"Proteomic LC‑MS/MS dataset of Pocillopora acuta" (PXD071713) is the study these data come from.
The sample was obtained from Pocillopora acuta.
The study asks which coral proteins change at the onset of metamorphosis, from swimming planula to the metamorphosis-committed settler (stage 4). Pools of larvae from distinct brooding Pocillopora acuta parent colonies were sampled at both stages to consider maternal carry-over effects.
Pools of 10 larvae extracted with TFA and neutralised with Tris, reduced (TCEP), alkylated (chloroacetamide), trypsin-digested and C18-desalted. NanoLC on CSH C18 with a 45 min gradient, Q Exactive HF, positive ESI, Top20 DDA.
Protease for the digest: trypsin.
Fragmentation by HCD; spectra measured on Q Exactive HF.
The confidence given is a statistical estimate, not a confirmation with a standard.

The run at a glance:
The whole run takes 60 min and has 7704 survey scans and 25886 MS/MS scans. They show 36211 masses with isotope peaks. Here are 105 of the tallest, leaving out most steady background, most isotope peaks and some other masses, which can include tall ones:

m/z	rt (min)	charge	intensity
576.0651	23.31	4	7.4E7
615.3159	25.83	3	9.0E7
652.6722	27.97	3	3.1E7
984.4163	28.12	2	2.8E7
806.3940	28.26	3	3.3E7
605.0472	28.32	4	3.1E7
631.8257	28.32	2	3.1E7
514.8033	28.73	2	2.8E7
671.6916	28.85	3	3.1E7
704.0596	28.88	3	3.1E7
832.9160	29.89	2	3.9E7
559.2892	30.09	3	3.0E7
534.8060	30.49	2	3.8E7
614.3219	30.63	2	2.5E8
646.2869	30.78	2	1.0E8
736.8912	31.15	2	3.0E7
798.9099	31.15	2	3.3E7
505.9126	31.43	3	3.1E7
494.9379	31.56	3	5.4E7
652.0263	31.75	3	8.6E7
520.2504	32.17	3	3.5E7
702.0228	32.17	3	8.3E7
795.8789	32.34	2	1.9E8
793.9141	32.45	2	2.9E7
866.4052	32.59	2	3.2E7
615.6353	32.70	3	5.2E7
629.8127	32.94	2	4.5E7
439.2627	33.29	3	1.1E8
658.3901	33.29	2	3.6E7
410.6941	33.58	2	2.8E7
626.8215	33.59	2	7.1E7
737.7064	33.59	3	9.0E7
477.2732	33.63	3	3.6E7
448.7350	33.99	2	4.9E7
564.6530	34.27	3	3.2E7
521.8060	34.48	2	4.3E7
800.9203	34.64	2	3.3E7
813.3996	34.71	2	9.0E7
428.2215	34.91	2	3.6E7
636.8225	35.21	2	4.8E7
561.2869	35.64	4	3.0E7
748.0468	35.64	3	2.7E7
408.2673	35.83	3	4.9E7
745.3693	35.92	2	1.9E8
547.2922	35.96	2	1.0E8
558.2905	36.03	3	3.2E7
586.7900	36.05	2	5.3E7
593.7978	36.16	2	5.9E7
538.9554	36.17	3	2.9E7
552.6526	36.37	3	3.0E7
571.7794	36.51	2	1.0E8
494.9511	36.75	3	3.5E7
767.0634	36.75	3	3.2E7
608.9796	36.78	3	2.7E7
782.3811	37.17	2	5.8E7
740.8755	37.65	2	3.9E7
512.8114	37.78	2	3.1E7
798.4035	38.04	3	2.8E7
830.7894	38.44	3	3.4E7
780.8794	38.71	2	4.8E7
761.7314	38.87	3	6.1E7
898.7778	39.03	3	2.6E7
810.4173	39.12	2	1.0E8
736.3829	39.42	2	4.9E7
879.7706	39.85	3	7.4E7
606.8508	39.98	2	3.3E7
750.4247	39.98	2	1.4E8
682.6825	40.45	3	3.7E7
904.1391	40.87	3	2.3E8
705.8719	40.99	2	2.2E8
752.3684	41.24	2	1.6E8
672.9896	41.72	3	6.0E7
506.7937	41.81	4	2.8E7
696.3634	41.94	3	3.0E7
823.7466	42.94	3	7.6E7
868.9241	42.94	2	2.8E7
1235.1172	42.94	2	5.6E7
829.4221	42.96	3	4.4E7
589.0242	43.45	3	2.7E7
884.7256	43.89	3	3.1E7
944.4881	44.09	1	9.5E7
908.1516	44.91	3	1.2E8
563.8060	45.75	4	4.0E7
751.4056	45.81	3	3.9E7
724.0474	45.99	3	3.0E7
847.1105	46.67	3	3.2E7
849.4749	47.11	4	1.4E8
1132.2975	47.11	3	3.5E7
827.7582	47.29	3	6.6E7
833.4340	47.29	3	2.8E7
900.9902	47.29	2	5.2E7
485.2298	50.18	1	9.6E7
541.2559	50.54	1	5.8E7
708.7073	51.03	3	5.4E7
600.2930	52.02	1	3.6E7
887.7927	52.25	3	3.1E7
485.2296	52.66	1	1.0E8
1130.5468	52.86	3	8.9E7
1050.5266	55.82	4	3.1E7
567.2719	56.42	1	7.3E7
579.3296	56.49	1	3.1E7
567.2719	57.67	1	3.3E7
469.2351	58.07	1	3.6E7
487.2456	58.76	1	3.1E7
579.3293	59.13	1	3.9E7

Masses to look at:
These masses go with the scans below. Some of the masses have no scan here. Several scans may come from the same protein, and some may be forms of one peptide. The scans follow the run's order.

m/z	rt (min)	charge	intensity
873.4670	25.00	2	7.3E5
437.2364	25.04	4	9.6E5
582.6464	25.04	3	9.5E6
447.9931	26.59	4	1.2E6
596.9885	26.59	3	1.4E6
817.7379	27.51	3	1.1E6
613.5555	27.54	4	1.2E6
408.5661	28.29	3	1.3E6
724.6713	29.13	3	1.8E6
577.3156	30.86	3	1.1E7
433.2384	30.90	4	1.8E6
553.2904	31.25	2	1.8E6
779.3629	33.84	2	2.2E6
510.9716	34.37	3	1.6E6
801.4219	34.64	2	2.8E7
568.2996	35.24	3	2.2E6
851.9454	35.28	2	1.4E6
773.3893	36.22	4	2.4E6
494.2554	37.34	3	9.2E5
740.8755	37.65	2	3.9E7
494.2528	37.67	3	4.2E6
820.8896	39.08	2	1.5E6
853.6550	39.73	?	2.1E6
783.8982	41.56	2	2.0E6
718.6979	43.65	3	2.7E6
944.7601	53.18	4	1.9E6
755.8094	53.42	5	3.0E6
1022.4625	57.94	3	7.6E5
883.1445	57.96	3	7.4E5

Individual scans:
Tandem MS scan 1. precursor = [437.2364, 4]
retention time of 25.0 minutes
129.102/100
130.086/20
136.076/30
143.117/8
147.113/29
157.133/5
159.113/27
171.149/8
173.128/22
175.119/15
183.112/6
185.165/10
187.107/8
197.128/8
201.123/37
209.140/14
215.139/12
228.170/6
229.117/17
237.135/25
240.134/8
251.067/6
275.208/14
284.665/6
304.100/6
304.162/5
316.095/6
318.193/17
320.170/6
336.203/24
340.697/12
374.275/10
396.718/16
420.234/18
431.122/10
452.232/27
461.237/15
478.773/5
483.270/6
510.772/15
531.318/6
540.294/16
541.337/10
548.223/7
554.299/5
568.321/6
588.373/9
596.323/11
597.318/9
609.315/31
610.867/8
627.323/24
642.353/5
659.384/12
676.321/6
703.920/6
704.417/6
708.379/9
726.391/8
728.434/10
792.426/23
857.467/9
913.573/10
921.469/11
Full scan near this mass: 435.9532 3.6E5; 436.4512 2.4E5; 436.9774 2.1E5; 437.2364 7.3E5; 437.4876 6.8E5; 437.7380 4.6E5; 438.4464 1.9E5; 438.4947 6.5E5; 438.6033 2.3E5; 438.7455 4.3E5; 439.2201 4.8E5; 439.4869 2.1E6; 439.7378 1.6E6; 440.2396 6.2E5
Fragment annotation: y1 at 147.113, y2 at 275.208, y3 at 374.275, y5 at 588.373, y7 at 792.426, y7 2+ at 396.718, y8 at 921.469, y8 2+ at 461.237, y9 2+ at 510.772, b2 at 237.135, b3 at 336.203, b4 at 483.270, b5 at 540.294, b6 at 627.323, b7 at 726.391, y1-H2O at 129.102, y1-NH3 at 130.086, y8-CH4SO at 857.467, y8-H2O 2+ at 452.232, y9-CH4SO 2+ at 478.773, b3-H2O at 318.193, b6-H2O at 609.315, b7-H2O at 708.379, a2 at 209.140, internal SV-CO at 159.113, internal SV at 187.107, internal VE-CO at 201.123, internal VK at 228.170, internal VE at 229.117
Top candidate: HVVFGSVVEGM[Oxidation]DVVKK
Match probability: 0.99
Also possible: none
Protein: a variant or close relative of Peptidyl-prolyl cis-trans isomerase (pdam_00014263, A0A3M6UIN0, Pocillopora damicornis)

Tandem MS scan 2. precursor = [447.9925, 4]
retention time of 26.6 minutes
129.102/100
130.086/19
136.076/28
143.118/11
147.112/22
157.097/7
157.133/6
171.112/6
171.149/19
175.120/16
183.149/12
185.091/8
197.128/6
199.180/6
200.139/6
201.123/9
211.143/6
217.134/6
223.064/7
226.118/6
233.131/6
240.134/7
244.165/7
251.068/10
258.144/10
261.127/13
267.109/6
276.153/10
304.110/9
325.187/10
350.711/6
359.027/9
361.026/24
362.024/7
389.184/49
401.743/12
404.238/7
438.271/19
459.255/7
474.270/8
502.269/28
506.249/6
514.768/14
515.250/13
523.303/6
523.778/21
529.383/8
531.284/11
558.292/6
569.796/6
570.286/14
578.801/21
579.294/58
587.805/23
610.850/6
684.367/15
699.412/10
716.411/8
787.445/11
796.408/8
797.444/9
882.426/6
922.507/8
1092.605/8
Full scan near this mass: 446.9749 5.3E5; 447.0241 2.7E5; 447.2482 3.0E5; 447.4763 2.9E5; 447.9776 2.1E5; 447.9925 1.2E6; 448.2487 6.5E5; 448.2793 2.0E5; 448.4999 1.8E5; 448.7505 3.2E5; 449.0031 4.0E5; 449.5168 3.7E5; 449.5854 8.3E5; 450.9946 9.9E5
Fragment annotation: y1 at 147.112, y2 at 276.153, y6 2+ at 401.743, y7 2+ at 459.255, y8 2+ at 523.778, y9 2+ at 587.805, b2 at 261.127, b3 at 389.184, b4 at 502.269, y1-H2O at 129.102, y1-NH3 at 130.086, y2-H2O at 258.144, y8-H2O 2+ at 514.768, y9-H2O 2+ at 578.801, y9-NH3 2+ at 579.294, b2-CH4SO at 197.128, b3-CH4SO at 325.187, b4-CH4SO at 438.271, b11-NH3 2+ at 684.367, a2 at 233.131, a4 at 474.270
Top candidate: M[Oxidation]LQLLQEDLRKEEK
Match probability: 0.99
Also possible: none
Protein: FERM domain-containing protein (PMEA_00008696, A0AAU9WPV4, Pocillopora meandrina)

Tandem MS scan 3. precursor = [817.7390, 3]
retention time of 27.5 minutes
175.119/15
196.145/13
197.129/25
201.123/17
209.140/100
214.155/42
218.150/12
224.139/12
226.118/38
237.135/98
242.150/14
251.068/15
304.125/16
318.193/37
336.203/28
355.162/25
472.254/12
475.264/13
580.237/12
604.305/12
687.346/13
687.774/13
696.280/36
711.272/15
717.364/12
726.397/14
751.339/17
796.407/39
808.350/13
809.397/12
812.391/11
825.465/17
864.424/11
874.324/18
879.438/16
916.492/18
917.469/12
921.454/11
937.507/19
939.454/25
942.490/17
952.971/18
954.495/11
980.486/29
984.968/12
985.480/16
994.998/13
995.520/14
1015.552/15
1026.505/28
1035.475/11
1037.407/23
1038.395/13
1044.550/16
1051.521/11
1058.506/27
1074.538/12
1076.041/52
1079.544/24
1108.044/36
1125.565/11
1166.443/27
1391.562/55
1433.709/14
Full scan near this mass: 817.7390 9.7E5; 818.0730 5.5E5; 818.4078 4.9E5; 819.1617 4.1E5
Fragment annotation: y1 at 175.119, y5 at 475.264, y6 at 604.305, y7 at 751.339, y8 at 879.438, y9 at 980.486, y10 at 1079.544, y19 2+ at 984.968, y20 2+ at 1058.506, y21 2+ at 1108.044, b2 at 237.135, b3 at 336.203, b7 at 726.397, b8 at 825.465, b9 at 954.495, y7-CH4SO at 687.346, y10-CH4SO at 1015.552, y14-CH4SO at 1433.709, y19-CH4SO 2+ at 952.971, y20-CH4SO 2+ at 1026.505, y21-CH4SO 2+ at 1076.041, b3-H2O at 318.193, a2 at 209.140, prec-CH4SO 3+ at 796.407
Top candidate: HVVFGSVVEGM[Oxidation]DVVTKM[Oxidation]EGVGSR
Match probability: 0.99
Also possible: none
Protein: Peptidyl-prolyl cis-trans isomerase (pdam_00014263, A0A3M6UIN0, Pocillopora damicornis)

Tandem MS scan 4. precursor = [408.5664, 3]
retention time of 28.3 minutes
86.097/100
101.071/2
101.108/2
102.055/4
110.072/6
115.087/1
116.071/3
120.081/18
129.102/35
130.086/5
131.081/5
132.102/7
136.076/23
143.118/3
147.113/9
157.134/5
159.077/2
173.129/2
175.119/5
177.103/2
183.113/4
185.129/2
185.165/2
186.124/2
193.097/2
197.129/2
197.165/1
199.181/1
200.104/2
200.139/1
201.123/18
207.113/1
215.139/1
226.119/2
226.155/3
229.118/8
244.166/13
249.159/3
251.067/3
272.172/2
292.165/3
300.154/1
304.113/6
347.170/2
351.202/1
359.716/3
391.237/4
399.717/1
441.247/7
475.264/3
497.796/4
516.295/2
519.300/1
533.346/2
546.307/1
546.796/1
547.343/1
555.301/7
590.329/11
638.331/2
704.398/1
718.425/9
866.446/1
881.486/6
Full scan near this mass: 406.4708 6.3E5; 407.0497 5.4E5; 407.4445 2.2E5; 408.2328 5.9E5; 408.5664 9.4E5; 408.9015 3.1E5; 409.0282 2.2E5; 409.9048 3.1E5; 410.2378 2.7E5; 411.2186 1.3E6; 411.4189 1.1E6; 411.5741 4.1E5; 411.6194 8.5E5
Fragment annotation: y1 at 147.113, y2 at 244.166, y3 at 391.237, y5 at 590.329, y6 at 718.425, y6 2+ at 359.716, y7 at 881.486, y7 2+ at 441.247, y9 2+ at 555.301, b2 at 229.118, b6 at 704.398, y1-H2O at 129.102, y1-NH3 at 130.086, y2-H2O at 226.155, y6-NH3 2+ at 351.202, a2 at 201.123, internal AQ at 200.104, internal KA at 200.139, internal YK at 292.165, internal AQF at 347.170, internal KAQF at 475.264, immonium L/I at 86.097, immonium Q at 101.071, immonium K at 101.108, immonium F at 120.081, immonium Y at 136.076
Top candidate: IDLYKAQFPK via the M+1 peak
Match probability: 0.99
Also possible: none
Protein: Cytochrome c oxidase subunit 4 (pdam_00002402, A0A3M6UTE7, Pocillopora damicornis)

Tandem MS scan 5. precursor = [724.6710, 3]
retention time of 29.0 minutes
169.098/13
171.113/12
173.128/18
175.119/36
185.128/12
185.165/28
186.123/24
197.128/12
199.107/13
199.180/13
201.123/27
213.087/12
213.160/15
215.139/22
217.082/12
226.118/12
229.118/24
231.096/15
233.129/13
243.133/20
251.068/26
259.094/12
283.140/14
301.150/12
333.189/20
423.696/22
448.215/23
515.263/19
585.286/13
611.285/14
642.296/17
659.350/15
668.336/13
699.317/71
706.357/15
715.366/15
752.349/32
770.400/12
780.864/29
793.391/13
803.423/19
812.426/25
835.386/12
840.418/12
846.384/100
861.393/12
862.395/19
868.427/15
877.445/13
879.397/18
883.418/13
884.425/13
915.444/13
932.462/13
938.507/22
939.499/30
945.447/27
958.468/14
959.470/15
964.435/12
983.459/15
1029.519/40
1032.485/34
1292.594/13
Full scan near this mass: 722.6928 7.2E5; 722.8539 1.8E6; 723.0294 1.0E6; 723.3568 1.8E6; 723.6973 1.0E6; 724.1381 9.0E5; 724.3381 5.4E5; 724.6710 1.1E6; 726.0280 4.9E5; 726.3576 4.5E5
Fragment annotation: y1 at 175.119, y3 at 333.189, y6 at 642.296, y7 at 699.317, y8 at 846.384, y8 2+ at 423.696, y9 at 945.447, y10 at 1032.485, y12 at 1292.594, y15 2+ at 752.349, y16 2+ at 780.864, b2 at 186.123, b3 at 301.150, b4 at 448.215, b5 at 611.285, b9 at 879.397, b17 2+ at 862.395, b2-NH3 at 169.098, b3-H2O at 283.140, b9-H2O at 861.393
Top candidate: GKDFYGPGGPYSVFGGHDASR via the M+1 peak
Match probability: 0.99
Also possible: none
Protein: Cytochrome b5 heme-binding domain-containing protein (pdam_00021537, A0A3M6V3E2, Pocillopora damicornis)

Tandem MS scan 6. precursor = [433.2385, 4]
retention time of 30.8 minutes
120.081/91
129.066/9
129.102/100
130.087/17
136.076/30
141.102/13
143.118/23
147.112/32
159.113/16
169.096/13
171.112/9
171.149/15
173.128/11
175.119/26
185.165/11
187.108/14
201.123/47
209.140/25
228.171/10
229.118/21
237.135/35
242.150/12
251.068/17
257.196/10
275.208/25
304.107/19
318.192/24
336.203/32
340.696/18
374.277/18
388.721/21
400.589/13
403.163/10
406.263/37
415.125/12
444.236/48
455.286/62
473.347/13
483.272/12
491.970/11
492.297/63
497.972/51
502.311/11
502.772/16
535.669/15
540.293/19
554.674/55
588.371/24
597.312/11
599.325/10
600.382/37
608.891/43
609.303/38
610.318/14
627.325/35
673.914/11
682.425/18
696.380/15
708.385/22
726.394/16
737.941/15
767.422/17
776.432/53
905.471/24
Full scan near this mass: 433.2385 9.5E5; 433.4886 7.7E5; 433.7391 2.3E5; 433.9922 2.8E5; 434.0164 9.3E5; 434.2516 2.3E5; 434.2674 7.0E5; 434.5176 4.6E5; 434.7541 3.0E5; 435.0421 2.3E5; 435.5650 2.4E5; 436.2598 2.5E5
Compared with scan 1, this peptide measures about 15.99 Da lighter. The peaks in common include that scan's b4, b5, b6, b7, y1, y2, y3 and y5. Shifted by that mass, divided by the ion's charge: that scan's y7 to 776.432, y7 2+ to 388.721, y8 to 905.471, y9 2+ to 502.772.
Fragment annotation: y1 at 147.112, y2 at 275.208, y3 at 374.277, y4 at 473.347, y5 at 588.371, y7 at 776.432, y7 2+ at 388.721, y8 at 905.471, y9 2+ at 502.772, b2 at 237.135, b3 at 336.203, b4 at 483.272, b5 at 540.293, b6 at 627.325, b7 at 726.394, y1-H2O at 129.102, y1-NH3 at 130.087, y2-H2O at 257.196, y8-H2O 2+ at 444.236, b3-H2O at 318.192, b7-H2O at 708.385, a2 at 209.140, internal GMDV at 403.163, immonium F at 120.081
Top candidate: HVVFGSVVEGMDVVKK
Match probability: 0.99
Also possible: none
Protein: a variant or close relative of Peptidyl-prolyl cis-trans isomerase (pdam_00014263, A0A3M6UIN0, Pocillopora damicornis)

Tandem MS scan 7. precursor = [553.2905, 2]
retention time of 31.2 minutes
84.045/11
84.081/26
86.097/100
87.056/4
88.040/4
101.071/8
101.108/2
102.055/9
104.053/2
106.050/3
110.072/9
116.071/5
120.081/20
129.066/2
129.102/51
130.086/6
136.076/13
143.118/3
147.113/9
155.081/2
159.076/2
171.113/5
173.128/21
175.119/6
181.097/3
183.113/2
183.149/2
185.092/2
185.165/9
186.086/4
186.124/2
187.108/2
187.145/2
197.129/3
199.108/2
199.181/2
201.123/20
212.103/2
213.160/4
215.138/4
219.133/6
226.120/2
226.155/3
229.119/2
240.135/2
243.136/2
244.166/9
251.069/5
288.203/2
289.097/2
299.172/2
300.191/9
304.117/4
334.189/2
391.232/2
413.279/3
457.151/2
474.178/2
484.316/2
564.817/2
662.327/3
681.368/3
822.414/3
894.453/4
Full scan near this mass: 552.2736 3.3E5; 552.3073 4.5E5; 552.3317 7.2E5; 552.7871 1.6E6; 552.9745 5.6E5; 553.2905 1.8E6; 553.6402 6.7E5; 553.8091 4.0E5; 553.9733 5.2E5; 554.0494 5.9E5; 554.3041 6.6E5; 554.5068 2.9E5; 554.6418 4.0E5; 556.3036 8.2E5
Fragment annotation: y1 at 106.050, y2 at 219.133, b2 at 201.123, b3 at 300.191, b4 at 413.279, b5 at 484.316, y1-H2O at 88.040, b2-H2O at 183.113, a2 at 173.128, internal ANC at 289.097, internal IAN at 299.172, immonium Q-NH3 at 84.045, immonium L/I at 86.097, immonium N at 87.056, immonium Q at 101.071
Top candidate: TVVIANCGQLS via the M+1 peak
Match probability: 0.80
Also possible: none
Protein: Peptidyl-prolyl cis-trans isomerase (pdam_00014263, A0A3M6UIN0, Pocillopora damicornis), if the peptide is right

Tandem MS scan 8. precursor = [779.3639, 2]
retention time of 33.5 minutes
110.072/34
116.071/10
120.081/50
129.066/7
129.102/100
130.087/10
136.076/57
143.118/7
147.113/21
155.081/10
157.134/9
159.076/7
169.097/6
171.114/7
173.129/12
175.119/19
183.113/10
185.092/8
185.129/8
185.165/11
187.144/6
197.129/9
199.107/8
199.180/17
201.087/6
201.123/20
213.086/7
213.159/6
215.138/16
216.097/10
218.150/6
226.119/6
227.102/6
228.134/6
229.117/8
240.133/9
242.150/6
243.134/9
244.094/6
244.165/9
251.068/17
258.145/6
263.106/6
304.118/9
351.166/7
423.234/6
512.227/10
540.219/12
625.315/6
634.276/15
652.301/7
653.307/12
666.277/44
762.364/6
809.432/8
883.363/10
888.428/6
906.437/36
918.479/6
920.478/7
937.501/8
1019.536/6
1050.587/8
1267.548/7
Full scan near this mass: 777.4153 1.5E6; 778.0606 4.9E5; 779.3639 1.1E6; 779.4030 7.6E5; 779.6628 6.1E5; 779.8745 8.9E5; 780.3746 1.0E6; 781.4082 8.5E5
Fragment annotation: y1 at 175.119, y3 at 423.234, y6 at 652.301, y8 at 883.363, y12 2+ at 666.277, b8 at 906.437, y7-H2O at 762.364, y12-CH4SO at 1267.548, y12-CH4SO 2+ at 634.276, a2 at 199.180, immonium F at 120.081
Top candidate: IIPGFM[+15.9949]CQGGDFTR
Match probability: 0.90
Also possible: none
Protein: Peptidyl-prolyl cis-trans isomerase (pdam_00014263, A0A3M6UIN0, Pocillopora damicornis)

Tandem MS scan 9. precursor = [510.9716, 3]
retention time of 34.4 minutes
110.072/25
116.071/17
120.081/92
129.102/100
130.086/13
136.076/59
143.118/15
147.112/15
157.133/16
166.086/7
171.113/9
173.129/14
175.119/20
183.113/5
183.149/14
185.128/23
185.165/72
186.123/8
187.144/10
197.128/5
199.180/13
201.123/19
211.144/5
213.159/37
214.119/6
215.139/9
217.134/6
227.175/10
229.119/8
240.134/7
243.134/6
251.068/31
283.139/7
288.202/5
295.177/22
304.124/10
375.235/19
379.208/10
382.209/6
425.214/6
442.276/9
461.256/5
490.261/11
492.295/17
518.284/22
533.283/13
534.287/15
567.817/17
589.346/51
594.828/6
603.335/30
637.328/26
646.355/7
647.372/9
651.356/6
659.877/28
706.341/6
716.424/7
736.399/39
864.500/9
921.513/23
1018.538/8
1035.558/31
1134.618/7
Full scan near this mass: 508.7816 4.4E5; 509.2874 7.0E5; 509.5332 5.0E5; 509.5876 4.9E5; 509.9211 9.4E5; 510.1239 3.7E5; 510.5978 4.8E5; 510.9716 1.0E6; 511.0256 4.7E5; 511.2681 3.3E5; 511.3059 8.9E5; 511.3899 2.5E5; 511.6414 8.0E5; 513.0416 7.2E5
Fragment annotation: y1 at 175.119, y3 at 375.235, y4 at 490.261, y5 at 637.328, y6 at 736.399, y7 at 864.500, y8 at 921.513, y8 2+ at 461.256, y9 at 1035.558, y9 2+ at 518.284, y10 at 1134.618, y10 2+ at 567.817, y11 2+ at 603.335, y12 2+ at 659.877, y13 2+ at 716.424, b2 at 213.159, y9-NH3 at 1018.538, y11-NH3 2+ at 594.828, y12-NH3 2+ at 651.356, a2 at 185.165, internal AV-CO at 143.118, internal LA-CO at 157.133, internal AV at 171.113, internal VT-CO at 173.129, internal VT-H2O at 183.113, internal LA at 185.128, internal GK at 186.123, internal LL-CO at 199.180, internal VT at 201.123, internal VN at 214.119, internal LL at 227.175, immonium F at 120.081
Top candidate: VLLAVNGKVFDVTR
Match probability: 0.99
Also possible: none
Protein: Cytochrome b5 heme-binding domain-containing protein (pdam_00021537, A0A3M6V3E2, Pocillopora damicornis)

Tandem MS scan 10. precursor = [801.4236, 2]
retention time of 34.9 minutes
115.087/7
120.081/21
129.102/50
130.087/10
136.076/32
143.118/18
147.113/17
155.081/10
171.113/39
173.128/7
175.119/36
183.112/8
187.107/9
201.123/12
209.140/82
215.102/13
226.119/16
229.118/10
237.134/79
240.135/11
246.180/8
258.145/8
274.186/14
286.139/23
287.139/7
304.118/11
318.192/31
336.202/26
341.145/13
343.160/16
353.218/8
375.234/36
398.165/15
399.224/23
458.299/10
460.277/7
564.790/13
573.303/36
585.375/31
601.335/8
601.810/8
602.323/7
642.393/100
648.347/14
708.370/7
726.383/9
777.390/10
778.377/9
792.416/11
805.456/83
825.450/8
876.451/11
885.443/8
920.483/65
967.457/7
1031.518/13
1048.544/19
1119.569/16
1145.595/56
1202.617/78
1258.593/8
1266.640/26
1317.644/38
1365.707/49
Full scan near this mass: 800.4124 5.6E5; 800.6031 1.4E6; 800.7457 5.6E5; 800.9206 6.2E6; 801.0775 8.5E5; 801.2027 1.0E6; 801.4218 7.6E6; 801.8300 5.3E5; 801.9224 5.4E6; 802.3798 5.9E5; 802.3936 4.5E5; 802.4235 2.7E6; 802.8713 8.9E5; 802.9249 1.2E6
Compared with scan 6, the neutral mass is about 128.09 Da lighter. Recurring here: scan 6's b2, b3 and y1. Moved by the same mass: scan 6's y3 to 246.180 (y2 here), y5 to 460.277 (y4 here).
Fragment annotation: y1 at 147.113, y2 at 246.180, y4 at 460.277, y8 at 876.451, y11 at 1119.569, y12 at 1266.640, y13 at 1365.707, b2 at 237.134, b3 at 336.202, y1-H2O at 129.102, y1-NH3 at 130.087, y5-H2O at 573.303, b3-H2O at 318.192, a2 at 209.140, prec-H2O 2+ at 792.416, internal VEG at 286.139, immonium F at 120.081
Top candidate: HVVFGSVVEGMDVVK
Match probability: 0.99
Also possible: none
Protein: a variant or close relative of Peptidyl-prolyl cis-trans isomerase (pdam_00014263, A0A3M6UIN0, Pocillopora damicornis)

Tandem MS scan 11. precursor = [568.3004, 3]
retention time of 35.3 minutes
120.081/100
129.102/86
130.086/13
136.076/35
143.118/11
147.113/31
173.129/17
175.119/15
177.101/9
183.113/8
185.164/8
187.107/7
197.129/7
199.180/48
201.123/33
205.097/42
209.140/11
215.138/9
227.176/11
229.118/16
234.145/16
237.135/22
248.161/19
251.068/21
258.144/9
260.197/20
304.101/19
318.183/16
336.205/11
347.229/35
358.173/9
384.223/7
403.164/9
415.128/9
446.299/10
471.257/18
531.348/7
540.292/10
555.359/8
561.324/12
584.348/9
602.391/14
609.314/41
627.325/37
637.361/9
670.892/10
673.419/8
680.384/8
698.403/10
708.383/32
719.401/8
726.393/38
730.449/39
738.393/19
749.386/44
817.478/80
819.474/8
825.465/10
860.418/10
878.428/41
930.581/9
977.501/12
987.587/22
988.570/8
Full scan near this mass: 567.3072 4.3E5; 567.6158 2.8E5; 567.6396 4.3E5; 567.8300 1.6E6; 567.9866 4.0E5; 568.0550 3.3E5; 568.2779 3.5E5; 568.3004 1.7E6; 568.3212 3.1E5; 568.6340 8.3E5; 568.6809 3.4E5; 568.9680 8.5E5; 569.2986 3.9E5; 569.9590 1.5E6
Against scan 3, the neutral mass is about 748.32 Da lighter. Shared peaks include that scan's b2, b3, b7 and b8.
Fragment annotation: y1 at 147.113, y2 at 248.161, y3 at 347.229, y4 at 446.299, y5 at 561.324, y7 at 749.386, y8 at 878.428, y9 at 977.501, b2 at 237.135, b3 at 336.205, b5 at 540.292, b6 at 627.325, b7 at 726.393, b8 at 825.465, y1-H2O at 129.102, y1-NH3 at 130.086, y4-NH3 2+ at 215.138, y8-H2O at 860.418, b6-H2O at 609.314, b7-H2O at 708.383, a2 at 209.140, a7 at 698.403, internal VT-CO at 173.129, internal FG-CO at 177.101, internal VT-H2O at 183.113, internal SV at 187.107, internal VT at 201.123, internal FG at 205.097, internal VE at 229.118, internal GMDV at 403.164, immonium F at 120.081
Top candidate: HVVFGSVVEGMDVVTK
Match probability: 0.99
Also possible: none
Protein: Peptidyl-prolyl cis-trans isomerase (pdam_00014263, A0A3M6UIN0, Pocillopora damicornis)

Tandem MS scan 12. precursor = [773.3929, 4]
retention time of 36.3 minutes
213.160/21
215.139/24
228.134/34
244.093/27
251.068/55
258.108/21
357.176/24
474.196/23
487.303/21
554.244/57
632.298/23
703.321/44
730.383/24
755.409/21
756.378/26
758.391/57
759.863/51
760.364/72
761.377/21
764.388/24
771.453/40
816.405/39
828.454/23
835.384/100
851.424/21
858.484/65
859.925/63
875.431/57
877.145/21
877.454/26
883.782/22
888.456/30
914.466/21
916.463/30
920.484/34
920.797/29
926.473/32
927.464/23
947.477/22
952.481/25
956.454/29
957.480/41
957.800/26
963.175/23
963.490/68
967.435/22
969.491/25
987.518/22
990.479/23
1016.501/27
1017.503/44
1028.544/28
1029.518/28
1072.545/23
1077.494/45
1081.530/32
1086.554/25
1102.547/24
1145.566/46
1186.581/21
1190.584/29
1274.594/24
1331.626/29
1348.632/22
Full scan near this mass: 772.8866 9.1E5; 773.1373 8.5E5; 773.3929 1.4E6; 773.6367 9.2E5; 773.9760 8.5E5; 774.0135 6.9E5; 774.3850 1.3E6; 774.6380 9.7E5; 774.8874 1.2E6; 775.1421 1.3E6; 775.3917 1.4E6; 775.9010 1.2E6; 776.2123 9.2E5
Fragment annotation: y5 at 632.298, y6 at 760.364, y7 at 888.456, y8 at 1017.503, y9 at 1145.566, y10 at 1274.594, y14 2+ at 859.925, y15 2+ at 916.463, y17 2+ at 1016.501, b10 at 1186.581, y14-NH3 2+ at 851.424, b17-H2O 2+ at 963.490
Top candidate: MAQEIVQKEEALALLM[Oxidation]EQEKQAQEER via the M+2 peak
Match probability: 0.90
Also possible: none
Protein: FERM domain-containing protein (PMEA_00008696, A0AAU9WPV4, Pocillopora meandrina)

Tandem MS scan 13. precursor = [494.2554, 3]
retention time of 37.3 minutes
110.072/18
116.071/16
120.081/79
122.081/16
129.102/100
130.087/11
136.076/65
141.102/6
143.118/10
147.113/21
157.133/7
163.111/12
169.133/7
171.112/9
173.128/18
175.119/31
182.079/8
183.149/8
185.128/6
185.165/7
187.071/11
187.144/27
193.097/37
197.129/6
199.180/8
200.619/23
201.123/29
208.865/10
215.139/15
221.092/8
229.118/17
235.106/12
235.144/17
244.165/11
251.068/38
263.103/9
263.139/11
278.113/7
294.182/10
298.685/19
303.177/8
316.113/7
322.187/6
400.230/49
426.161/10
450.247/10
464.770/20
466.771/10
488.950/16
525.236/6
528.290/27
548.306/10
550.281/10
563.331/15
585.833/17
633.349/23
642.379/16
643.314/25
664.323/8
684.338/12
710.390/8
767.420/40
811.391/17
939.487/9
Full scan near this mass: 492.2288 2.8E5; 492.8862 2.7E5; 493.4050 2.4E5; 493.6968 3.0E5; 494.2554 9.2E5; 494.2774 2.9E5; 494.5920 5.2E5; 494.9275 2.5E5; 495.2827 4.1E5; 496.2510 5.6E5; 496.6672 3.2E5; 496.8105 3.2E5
Fragment annotation: y1 at 175.119, y3 at 303.177, y4 at 400.230, y4 2+ at 200.619, y6 at 528.290, y7 at 643.314, b2 at 263.139, b4 at 525.236, y10-NH3 at 939.487, a2 at 235.144, immonium F at 120.081, immonium Y at 136.076
Top candidate: VYFDISIDGAPAGR
Match probability: 0.90
Also possible: none
Protein: Peptidyl-prolyl cis-trans isomerase (pdam_00014263, A0A3M6UIN0, Pocillopora damicornis)

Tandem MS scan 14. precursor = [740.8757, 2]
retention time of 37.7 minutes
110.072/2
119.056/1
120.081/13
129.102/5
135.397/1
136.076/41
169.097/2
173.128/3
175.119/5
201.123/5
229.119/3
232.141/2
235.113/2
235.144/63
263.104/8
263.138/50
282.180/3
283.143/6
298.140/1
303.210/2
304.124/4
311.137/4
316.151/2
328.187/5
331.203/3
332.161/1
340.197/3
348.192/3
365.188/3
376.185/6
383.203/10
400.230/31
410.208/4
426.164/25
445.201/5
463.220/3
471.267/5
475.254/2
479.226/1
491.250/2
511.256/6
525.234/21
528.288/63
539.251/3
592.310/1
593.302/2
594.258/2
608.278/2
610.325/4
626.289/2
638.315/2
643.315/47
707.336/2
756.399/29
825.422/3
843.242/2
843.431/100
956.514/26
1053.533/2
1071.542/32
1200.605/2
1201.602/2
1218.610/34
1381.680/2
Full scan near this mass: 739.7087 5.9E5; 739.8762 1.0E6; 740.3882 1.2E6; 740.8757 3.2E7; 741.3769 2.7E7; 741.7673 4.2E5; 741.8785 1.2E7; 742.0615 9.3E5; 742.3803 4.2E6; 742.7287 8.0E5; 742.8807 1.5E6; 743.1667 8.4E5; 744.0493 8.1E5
The same neutral mass as scan 13, at another charge and at about the same time. The peaks in common include scan 13's b2, b4, y1, y4, y6 and y7.
Fragment annotation: y1 at 175.119, y2 at 232.141, y4 at 400.230, y5 at 471.267, y6 at 528.288, y7 at 643.315, y8 at 756.399, y9 at 843.431, y10 at 956.514, y11 at 1071.542, y12 at 1218.610, y13 at 1381.680, b2 at 263.138, b3 at 410.208, b4 at 525.234, b5 at 638.315, y4-NH3 at 383.203, y7-NH3 at 626.289, y9-H2O at 825.422, y11-H2O at 1053.533, y12-H2O at 1200.605, b6-H2O at 707.336, a2 at 235.144, a5 at 610.325, internal AP at 169.097, internal IS-CO at 173.128, internal IS at 201.123, internal DI at 229.119, internal FD at 263.104, internal YF-CO at 283.143, internal DIS-H2O at 298.140, internal YF at 311.137, internal DIS at 316.151, internal FDI at 376.185, internal YFD at 426.164, internal FDIS at 463.220, internal YFDI at 539.251, immonium F at 120.081, immonium Y at 136.076, y12-H2O isotope at 1201.602
Top candidate: VYFDISIDGAPAGR
Match probability: 0.99
Also possible: none
Protein: Peptidyl-prolyl cis-trans isomerase (pdam_00014263, A0A3M6UIN0, Pocillopora damicornis)

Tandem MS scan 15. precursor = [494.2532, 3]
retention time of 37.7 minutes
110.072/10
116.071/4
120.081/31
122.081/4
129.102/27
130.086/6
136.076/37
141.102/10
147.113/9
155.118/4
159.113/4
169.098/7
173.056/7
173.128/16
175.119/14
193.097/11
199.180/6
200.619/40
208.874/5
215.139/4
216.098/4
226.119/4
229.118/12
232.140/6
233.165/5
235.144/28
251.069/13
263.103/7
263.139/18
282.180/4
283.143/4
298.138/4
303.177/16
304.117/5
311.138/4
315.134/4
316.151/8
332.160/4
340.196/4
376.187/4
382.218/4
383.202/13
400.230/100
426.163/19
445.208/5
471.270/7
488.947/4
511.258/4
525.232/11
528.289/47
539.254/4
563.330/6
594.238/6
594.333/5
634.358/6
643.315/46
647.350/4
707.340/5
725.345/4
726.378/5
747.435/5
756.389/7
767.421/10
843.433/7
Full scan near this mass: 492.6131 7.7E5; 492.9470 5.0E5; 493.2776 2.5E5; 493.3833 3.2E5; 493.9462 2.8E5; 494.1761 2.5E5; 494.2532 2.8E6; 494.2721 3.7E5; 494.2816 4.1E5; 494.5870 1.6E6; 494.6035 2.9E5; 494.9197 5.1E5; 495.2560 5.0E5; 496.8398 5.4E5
Same neutral mass as scan 14, in a different charge state and at about the same time. The peaks in common include that scan's b4, y1, y2, y4, y5, y6, y7 and y9.
Fragment annotation: y1 at 175.119, y2 at 232.140, y3 at 303.177, y4 at 400.230, y4 2+ at 200.619, y5 at 471.270, y6 at 528.289, y7 at 643.315, y9 at 843.433, b2 at 263.139, b4 at 525.232, b6 at 725.345, y4-H2O at 382.218, y4-NH3 at 383.202, y6-NH3 at 511.258, b6-H2O at 707.340, a2 at 235.144, internal AP-CO at 141.102, internal AP at 169.098, internal DG at 173.056, internal GAP at 226.119, internal DI at 229.118, internal FD at 263.103, internal YF-CO at 283.143, internal DIS-H2O at 298.138, internal YF at 311.138, internal DIS at 316.151, internal FDI at 376.187, internal YFD at 426.163, immonium F at 120.081, immonium Y at 136.076
Top candidate: VYFDISIDGAPAGR
Match probability: 0.99
Also possible: none
Protein: Peptidyl-prolyl cis-trans isomerase (pdam_00014263, A0A3M6UIN0, Pocillopora damicornis)

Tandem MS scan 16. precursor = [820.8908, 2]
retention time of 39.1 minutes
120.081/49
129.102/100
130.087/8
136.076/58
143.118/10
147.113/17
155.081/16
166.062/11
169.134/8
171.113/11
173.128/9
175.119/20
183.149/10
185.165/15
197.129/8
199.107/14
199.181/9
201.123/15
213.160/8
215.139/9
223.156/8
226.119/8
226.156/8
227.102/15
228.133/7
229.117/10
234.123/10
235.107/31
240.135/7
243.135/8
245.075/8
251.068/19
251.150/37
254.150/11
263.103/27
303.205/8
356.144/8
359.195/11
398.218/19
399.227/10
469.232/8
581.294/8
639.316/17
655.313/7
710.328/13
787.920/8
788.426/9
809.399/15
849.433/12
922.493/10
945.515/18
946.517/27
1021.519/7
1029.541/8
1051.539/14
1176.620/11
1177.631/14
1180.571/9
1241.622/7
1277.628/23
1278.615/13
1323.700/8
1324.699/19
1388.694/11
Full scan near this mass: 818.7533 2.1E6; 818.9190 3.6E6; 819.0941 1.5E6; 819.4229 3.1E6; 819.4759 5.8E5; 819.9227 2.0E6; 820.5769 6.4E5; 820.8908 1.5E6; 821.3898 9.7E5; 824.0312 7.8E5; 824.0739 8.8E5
Fragment annotation: y1 at 147.113, y3 at 303.205, y5 at 581.294, y6 at 710.328, y7 at 809.399, y8 at 922.493, y9 at 1051.539, y10 at 1180.571, y11 at 1277.628, y11 2+ at 639.316, b2 at 263.103, y1-H2O at 129.102, y1-NH3 at 130.087, a2 at 235.107, internal PEE at 356.144, internal PEEL at 469.232, immonium F at 120.081, immonium Y at 136.076
Top candidate: DFTPEELVEYDGVK
Match probability: 0.99
Also possible: none
Protein: Cytochrome b5 heme-binding domain-containing protein (pdam_00021537, A0A3M6V3E2, Pocillopora damicornis)

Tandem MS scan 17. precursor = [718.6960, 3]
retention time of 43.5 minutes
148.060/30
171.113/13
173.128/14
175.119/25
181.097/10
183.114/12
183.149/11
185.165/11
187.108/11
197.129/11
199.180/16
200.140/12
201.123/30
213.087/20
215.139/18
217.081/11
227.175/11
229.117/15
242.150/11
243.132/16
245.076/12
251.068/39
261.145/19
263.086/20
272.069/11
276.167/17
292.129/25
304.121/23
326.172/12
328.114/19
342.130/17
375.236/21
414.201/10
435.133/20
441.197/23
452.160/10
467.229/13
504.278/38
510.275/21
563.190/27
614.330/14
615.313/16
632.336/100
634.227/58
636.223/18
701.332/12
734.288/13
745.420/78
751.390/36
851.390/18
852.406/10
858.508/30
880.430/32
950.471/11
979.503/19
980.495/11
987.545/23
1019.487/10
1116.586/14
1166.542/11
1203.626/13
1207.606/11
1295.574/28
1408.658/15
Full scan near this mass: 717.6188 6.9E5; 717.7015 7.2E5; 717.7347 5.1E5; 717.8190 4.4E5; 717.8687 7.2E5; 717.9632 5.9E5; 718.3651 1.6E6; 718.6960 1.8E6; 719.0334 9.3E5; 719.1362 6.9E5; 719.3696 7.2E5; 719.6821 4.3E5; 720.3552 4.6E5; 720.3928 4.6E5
Fragment annotation: y1 at 175.119, y2 at 276.167, y3 at 375.236, y4 at 504.278, y5 at 632.336, y6 at 745.420, y7 at 858.508, y8 at 987.545, y9 at 1116.586, y10 at 1203.626, b2 at 200.140, b4 at 510.275, b7 at 851.390, b8 at 950.471, b10 at 1166.542, b11 at 1295.574, b12 at 1408.658, y5-H2O at 614.330, y5-NH3 at 615.313, b2-NH3 at 183.114, b8-NH3 2+ at 467.229, b9-H2O at 1019.487, internal VT-CO at 173.128, internal VS at 187.108, internal LI-CO at 199.180, internal VT at 201.123, internal EL-CO at 215.139, internal SE at 217.081, internal LI at 227.175, internal EV at 229.117, internal IQ at 242.150, internal EL at 243.132, internal ED at 245.076, internal PED at 342.130, internal PEDV at 441.197
Top candidate: AKFYPEDVSEELIQEVTR via the M+1 peak
Match probability: 0.99
Also possible: none
Protein: FERM domain-containing protein (PMEA_00008696, A0AAU9WPV4, Pocillopora meandrina)

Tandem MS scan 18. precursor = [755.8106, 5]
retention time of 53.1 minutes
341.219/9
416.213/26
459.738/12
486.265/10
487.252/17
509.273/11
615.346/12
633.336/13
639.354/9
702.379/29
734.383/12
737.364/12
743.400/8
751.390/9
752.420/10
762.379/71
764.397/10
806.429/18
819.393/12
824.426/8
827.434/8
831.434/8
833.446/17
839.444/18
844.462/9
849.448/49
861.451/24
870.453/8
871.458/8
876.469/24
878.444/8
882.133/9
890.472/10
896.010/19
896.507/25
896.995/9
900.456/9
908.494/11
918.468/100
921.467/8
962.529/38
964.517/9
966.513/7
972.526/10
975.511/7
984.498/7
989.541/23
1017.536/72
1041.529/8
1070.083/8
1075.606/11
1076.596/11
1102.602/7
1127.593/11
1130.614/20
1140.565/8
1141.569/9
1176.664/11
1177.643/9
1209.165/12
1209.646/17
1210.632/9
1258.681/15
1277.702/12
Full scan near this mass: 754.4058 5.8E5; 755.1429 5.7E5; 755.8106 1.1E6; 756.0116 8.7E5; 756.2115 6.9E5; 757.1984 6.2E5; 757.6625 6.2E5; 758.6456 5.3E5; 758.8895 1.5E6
Fragment annotation: y4 at 416.213, y5 at 487.252, y6 at 615.346, y7 at 702.379, y8 at 849.448, y9 at 962.529, y10 at 1075.606, y11 at 1176.664, y12 at 1277.702, y12 2+ at 639.354, y17 2+ at 896.010, y20 2+ at 1070.083, y22 3+ at 806.429, y23 3+ at 839.444, y24 3+ at 882.133, b4 at 486.265, b5 at 633.336, b6 at 762.379, b7 at 861.451, b8 at 918.468, b8 2+ at 459.738, b9 at 1017.536, b9 2+ at 509.273, b10 at 1130.614, b11 at 1258.681, y8-H2O at 831.434, b8-H2O at 900.456, a6 at 734.383, a7 at 833.446, a8 at 890.472, a9 at 989.541, internal VLQ at 341.219, y17 2+ isotope at 896.507
Top candidate: LRTDFEVGVLQVYDGYKPFLGVTTLLFSKAPDGK via the M+1 peak
Match probability: 0.98
Also possible: none
Protein: SEA domain-containing protein (pdam_00016629, A0A3M6TFP4, Pocillopora damicornis)

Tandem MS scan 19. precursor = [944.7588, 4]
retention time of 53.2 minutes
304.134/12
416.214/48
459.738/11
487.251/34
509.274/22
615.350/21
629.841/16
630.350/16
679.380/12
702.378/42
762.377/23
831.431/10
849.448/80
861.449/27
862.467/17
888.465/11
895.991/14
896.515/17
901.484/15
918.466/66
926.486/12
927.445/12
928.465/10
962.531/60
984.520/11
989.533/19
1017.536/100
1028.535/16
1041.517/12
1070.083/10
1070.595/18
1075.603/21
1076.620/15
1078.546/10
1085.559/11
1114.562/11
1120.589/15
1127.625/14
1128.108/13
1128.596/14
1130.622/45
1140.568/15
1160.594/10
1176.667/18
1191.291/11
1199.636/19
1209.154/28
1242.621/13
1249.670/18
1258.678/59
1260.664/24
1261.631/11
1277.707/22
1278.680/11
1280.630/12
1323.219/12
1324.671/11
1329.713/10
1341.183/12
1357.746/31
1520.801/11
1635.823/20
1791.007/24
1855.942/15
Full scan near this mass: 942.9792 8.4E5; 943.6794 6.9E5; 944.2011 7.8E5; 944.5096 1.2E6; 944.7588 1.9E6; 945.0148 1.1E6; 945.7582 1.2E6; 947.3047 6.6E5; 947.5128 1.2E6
Fragment annotation: y4 at 416.214, y5 at 487.251, y6 at 615.350, y7 at 702.378, y8 at 849.448, y9 at 962.531, y10 at 1075.603, y11 at 1176.667, y12 at 1277.707, y17 at 1791.007, y17 2+ at 895.991, y20 2+ at 1070.083, y21 2+ at 1127.625, y22 2+ at 1209.154, b6 at 762.377, b7 at 861.449, b8 at 918.466, b8 2+ at 459.738, b9 at 1017.536, b9 2+ at 509.274, b10 at 1130.622, b11 at 1258.678, b11 2+ at 629.841, b12 at 1357.746, b12 2+ at 679.380, b13 at 1520.801, b14 at 1635.823, b16 at 1855.942, b16 2+ at 928.465, b19 2+ at 1114.562, b21 2+ at 1199.636, y8-H2O at 831.431, y12-NH3 at 1260.664, y12-H2O 2+ at 630.350, y23-H2O 2+ at 1249.670, b24-H2O 2+ at 1341.183
Top candidate: LRTDFEVGVLQVYDGYKPFLGVTTLLFSKAPDGK via the M+2 peak
Match probability: 0.99
Also possible: none
Protein: SEA domain-containing protein (pdam_00016629, A0A3M6TFP4, Pocillopora damicornis)

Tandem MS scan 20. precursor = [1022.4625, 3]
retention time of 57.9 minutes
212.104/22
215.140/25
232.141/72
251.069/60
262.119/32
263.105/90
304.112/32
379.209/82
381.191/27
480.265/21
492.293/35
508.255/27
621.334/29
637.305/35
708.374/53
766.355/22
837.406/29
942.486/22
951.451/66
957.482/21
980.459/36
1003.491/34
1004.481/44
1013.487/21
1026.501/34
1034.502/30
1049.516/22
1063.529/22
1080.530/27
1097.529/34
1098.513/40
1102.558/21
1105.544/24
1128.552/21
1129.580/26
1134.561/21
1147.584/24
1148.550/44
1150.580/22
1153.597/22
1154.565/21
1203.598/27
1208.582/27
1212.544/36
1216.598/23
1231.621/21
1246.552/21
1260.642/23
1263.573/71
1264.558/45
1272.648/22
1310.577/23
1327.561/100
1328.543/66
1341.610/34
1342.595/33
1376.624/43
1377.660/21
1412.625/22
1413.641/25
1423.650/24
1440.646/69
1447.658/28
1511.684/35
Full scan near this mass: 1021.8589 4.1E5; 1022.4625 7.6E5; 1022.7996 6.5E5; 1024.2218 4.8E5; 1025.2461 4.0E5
Fragment annotation: y2 at 232.141, y3 at 379.209, y4 at 492.293, y5 at 621.334, y6 at 708.374, y7 at 837.406, y8 at 951.451, y10 at 1212.544, y11 at 1327.561, y12 at 1440.646, y13 at 1511.684, b3 at 262.119, b5 at 508.255, b6 at 637.305, b9 at 1026.501, b10 at 1097.529, b12 at 1341.610, b13 at 1412.625, b7-H2O at 766.355, b11-H2O at 1208.582, a5 at 480.265
Top candidate: GFGFVEFELAEDAAAAIDNM[Oxidation]NESELFGR
Match probability: 0.99
Also possible: none
Protein: Peptidyl-prolyl cis-trans isomerase E (pdam_00000833, A0A3M6TVF7, Pocillopora damicornis)

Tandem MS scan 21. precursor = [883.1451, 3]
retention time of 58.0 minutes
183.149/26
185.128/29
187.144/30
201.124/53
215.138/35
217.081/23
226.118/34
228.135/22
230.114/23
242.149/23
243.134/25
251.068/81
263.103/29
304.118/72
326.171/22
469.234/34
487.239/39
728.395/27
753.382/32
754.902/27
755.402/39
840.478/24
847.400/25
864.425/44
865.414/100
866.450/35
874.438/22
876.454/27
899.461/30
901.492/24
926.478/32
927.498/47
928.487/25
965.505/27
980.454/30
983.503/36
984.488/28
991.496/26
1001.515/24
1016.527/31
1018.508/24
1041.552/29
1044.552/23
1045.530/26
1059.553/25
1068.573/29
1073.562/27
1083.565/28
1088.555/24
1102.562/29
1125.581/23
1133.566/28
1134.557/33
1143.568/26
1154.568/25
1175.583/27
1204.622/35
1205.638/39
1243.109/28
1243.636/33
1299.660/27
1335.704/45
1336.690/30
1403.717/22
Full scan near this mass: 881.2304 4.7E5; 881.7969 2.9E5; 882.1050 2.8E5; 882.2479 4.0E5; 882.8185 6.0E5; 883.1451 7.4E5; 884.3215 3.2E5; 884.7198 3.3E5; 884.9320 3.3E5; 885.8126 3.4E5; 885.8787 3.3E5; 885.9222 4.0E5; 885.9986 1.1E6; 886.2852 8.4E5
Fragment annotation: -
Top candidate: none found

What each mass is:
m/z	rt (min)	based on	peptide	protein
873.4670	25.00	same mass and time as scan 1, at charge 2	HVVFGSVVEGM[Oxidation]DVVKK	a variant or close relative of Peptidyl-prolyl cis-trans isomerase (A0A3M6UIN0)
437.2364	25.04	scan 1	HVVFGSVVEGM[Oxidation]DVVKK	a variant or close relative of Peptidyl-prolyl cis-trans isomerase (A0A3M6UIN0)
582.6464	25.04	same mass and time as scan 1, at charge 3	HVVFGSVVEGM[Oxidation]DVVKK	a variant or close relative of Peptidyl-prolyl cis-trans isomerase (A0A3M6UIN0)
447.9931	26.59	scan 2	M[Oxidation]LQLLQEDLRKEEK	FERM domain-containing protein (A0AAU9WPV4)
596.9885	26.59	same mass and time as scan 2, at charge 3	M[Oxidation]LQLLQEDLRKEEK	FERM domain-containing protein (A0AAU9WPV4)
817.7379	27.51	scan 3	HVVFGSVVEGM[Oxidation]DVVTKM[Oxidation]EGVGSR	Peptidyl-prolyl cis-trans isomerase (A0A3M6UIN0)
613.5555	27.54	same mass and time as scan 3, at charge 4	HVVFGSVVEGM[Oxidation]DVVTKM[Oxidation]EGVGSR	Peptidyl-prolyl cis-trans isomerase (A0A3M6UIN0)
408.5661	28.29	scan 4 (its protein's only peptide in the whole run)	IDLYKAQFPK via the M+1 peak	Cytochrome c oxidase subunit 4 (A0A3M6UTE7) (rests on one peptide)
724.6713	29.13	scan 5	GKDFYGPGGPYSVFGGHDASR via the M+1 peak	Cytochrome b5 heme-binding domain-containing protein (A0A3M6V3E2)
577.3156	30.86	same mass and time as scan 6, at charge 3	HVVFGSVVEGMDVVKK	a variant or close relative of Peptidyl-prolyl cis-trans isomerase (A0A3M6UIN0)
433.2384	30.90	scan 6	HVVFGSVVEGMDVVKK	a variant or close relative of Peptidyl-prolyl cis-trans isomerase (A0A3M6UIN0)
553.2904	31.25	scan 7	TVVIANCGQLS via the M+1 peak (uncertain)	Peptidyl-prolyl cis-trans isomerase (A0A3M6UIN0), if the peptide is right
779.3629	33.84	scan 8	IIPGFM[+15.9949]CQGGDFTR	Peptidyl-prolyl cis-trans isomerase (A0A3M6UIN0)
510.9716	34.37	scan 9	VLLAVNGKVFDVTR	Cytochrome b5 heme-binding domain-containing protein (A0A3M6V3E2)
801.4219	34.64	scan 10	HVVFGSVVEGMDVVK	a variant or close relative of Peptidyl-prolyl cis-trans isomerase (A0A3M6UIN0)
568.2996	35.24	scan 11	HVVFGSVVEGMDVVTK	Peptidyl-prolyl cis-trans isomerase (A0A3M6UIN0)
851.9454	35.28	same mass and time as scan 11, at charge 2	HVVFGSVVEGMDVVTK	Peptidyl-prolyl cis-trans isomerase (A0A3M6UIN0)
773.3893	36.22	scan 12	MAQEIVQKEEALALLM[Oxidation]EQEKQAQEER via the M+2 peak	FERM domain-containing protein (A0AAU9WPV4)
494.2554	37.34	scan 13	VYFDISIDGAPAGR	Peptidyl-prolyl cis-trans isomerase (A0A3M6UIN0)
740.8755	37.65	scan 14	VYFDISIDGAPAGR	Peptidyl-prolyl cis-trans isomerase (A0A3M6UIN0)
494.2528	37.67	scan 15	VYFDISIDGAPAGR	Peptidyl-prolyl cis-trans isomerase (A0A3M6UIN0)
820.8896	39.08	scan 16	DFTPEELVEYDGVK	Cytochrome b5 heme-binding domain-containing protein (A0A3M6V3E2)
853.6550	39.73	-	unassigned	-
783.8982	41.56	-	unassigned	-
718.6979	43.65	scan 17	AKFYPEDVSEELIQEVTR via the M+1 peak	FERM domain-containing protein (A0AAU9WPV4)
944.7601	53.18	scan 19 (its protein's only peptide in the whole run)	LRTDFEVGVLQVYDGYKPFLGVTTLLFSKAPDGK via the M+2 peak	SEA domain-containing protein (A0A3M6TFP4) (rests on one peptide)
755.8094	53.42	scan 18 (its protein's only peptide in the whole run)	LRTDFEVGVLQVYDGYKPFLGVTTLLFSKAPDGK via the M+1 peak	SEA domain-containing protein (A0A3M6TFP4) (rests on one peptide)
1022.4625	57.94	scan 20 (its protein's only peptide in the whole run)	GFGFVEFELAEDAAAAIDNM[Oxidation]NESELFGR	Peptidyl-prolyl cis-trans isomerase E (A0A3M6TVF7) (rests on one peptide)
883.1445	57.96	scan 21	unassigned	-

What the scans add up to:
- Scans 1, 3, 6, 8, 10, 11, 13, 14 and 15: 6 peptides of Peptidyl-prolyl cis-trans isomerase (pdam_00014263, A0A3M6UIN0, Pocillopora damicornis) or of its close relatives. Scan 7 may belong here too.
- Scans 2, 12 and 17: 3 peptides of FERM domain-containing protein (PMEA_00008696, A0AAU9WPV4, Pocillopora meandrina). These scans cover residues 82-99, 408-433 and 512-525 of its 566 residues.
- Scans 5, 9 and 16: 3 peptides of Cytochrome b5 heme-binding domain-containing protein (pdam_00021537, A0A3M6V3E2, Pocillopora damicornis). These scans cover residues 64-77 and 81-115 of its 189 residues.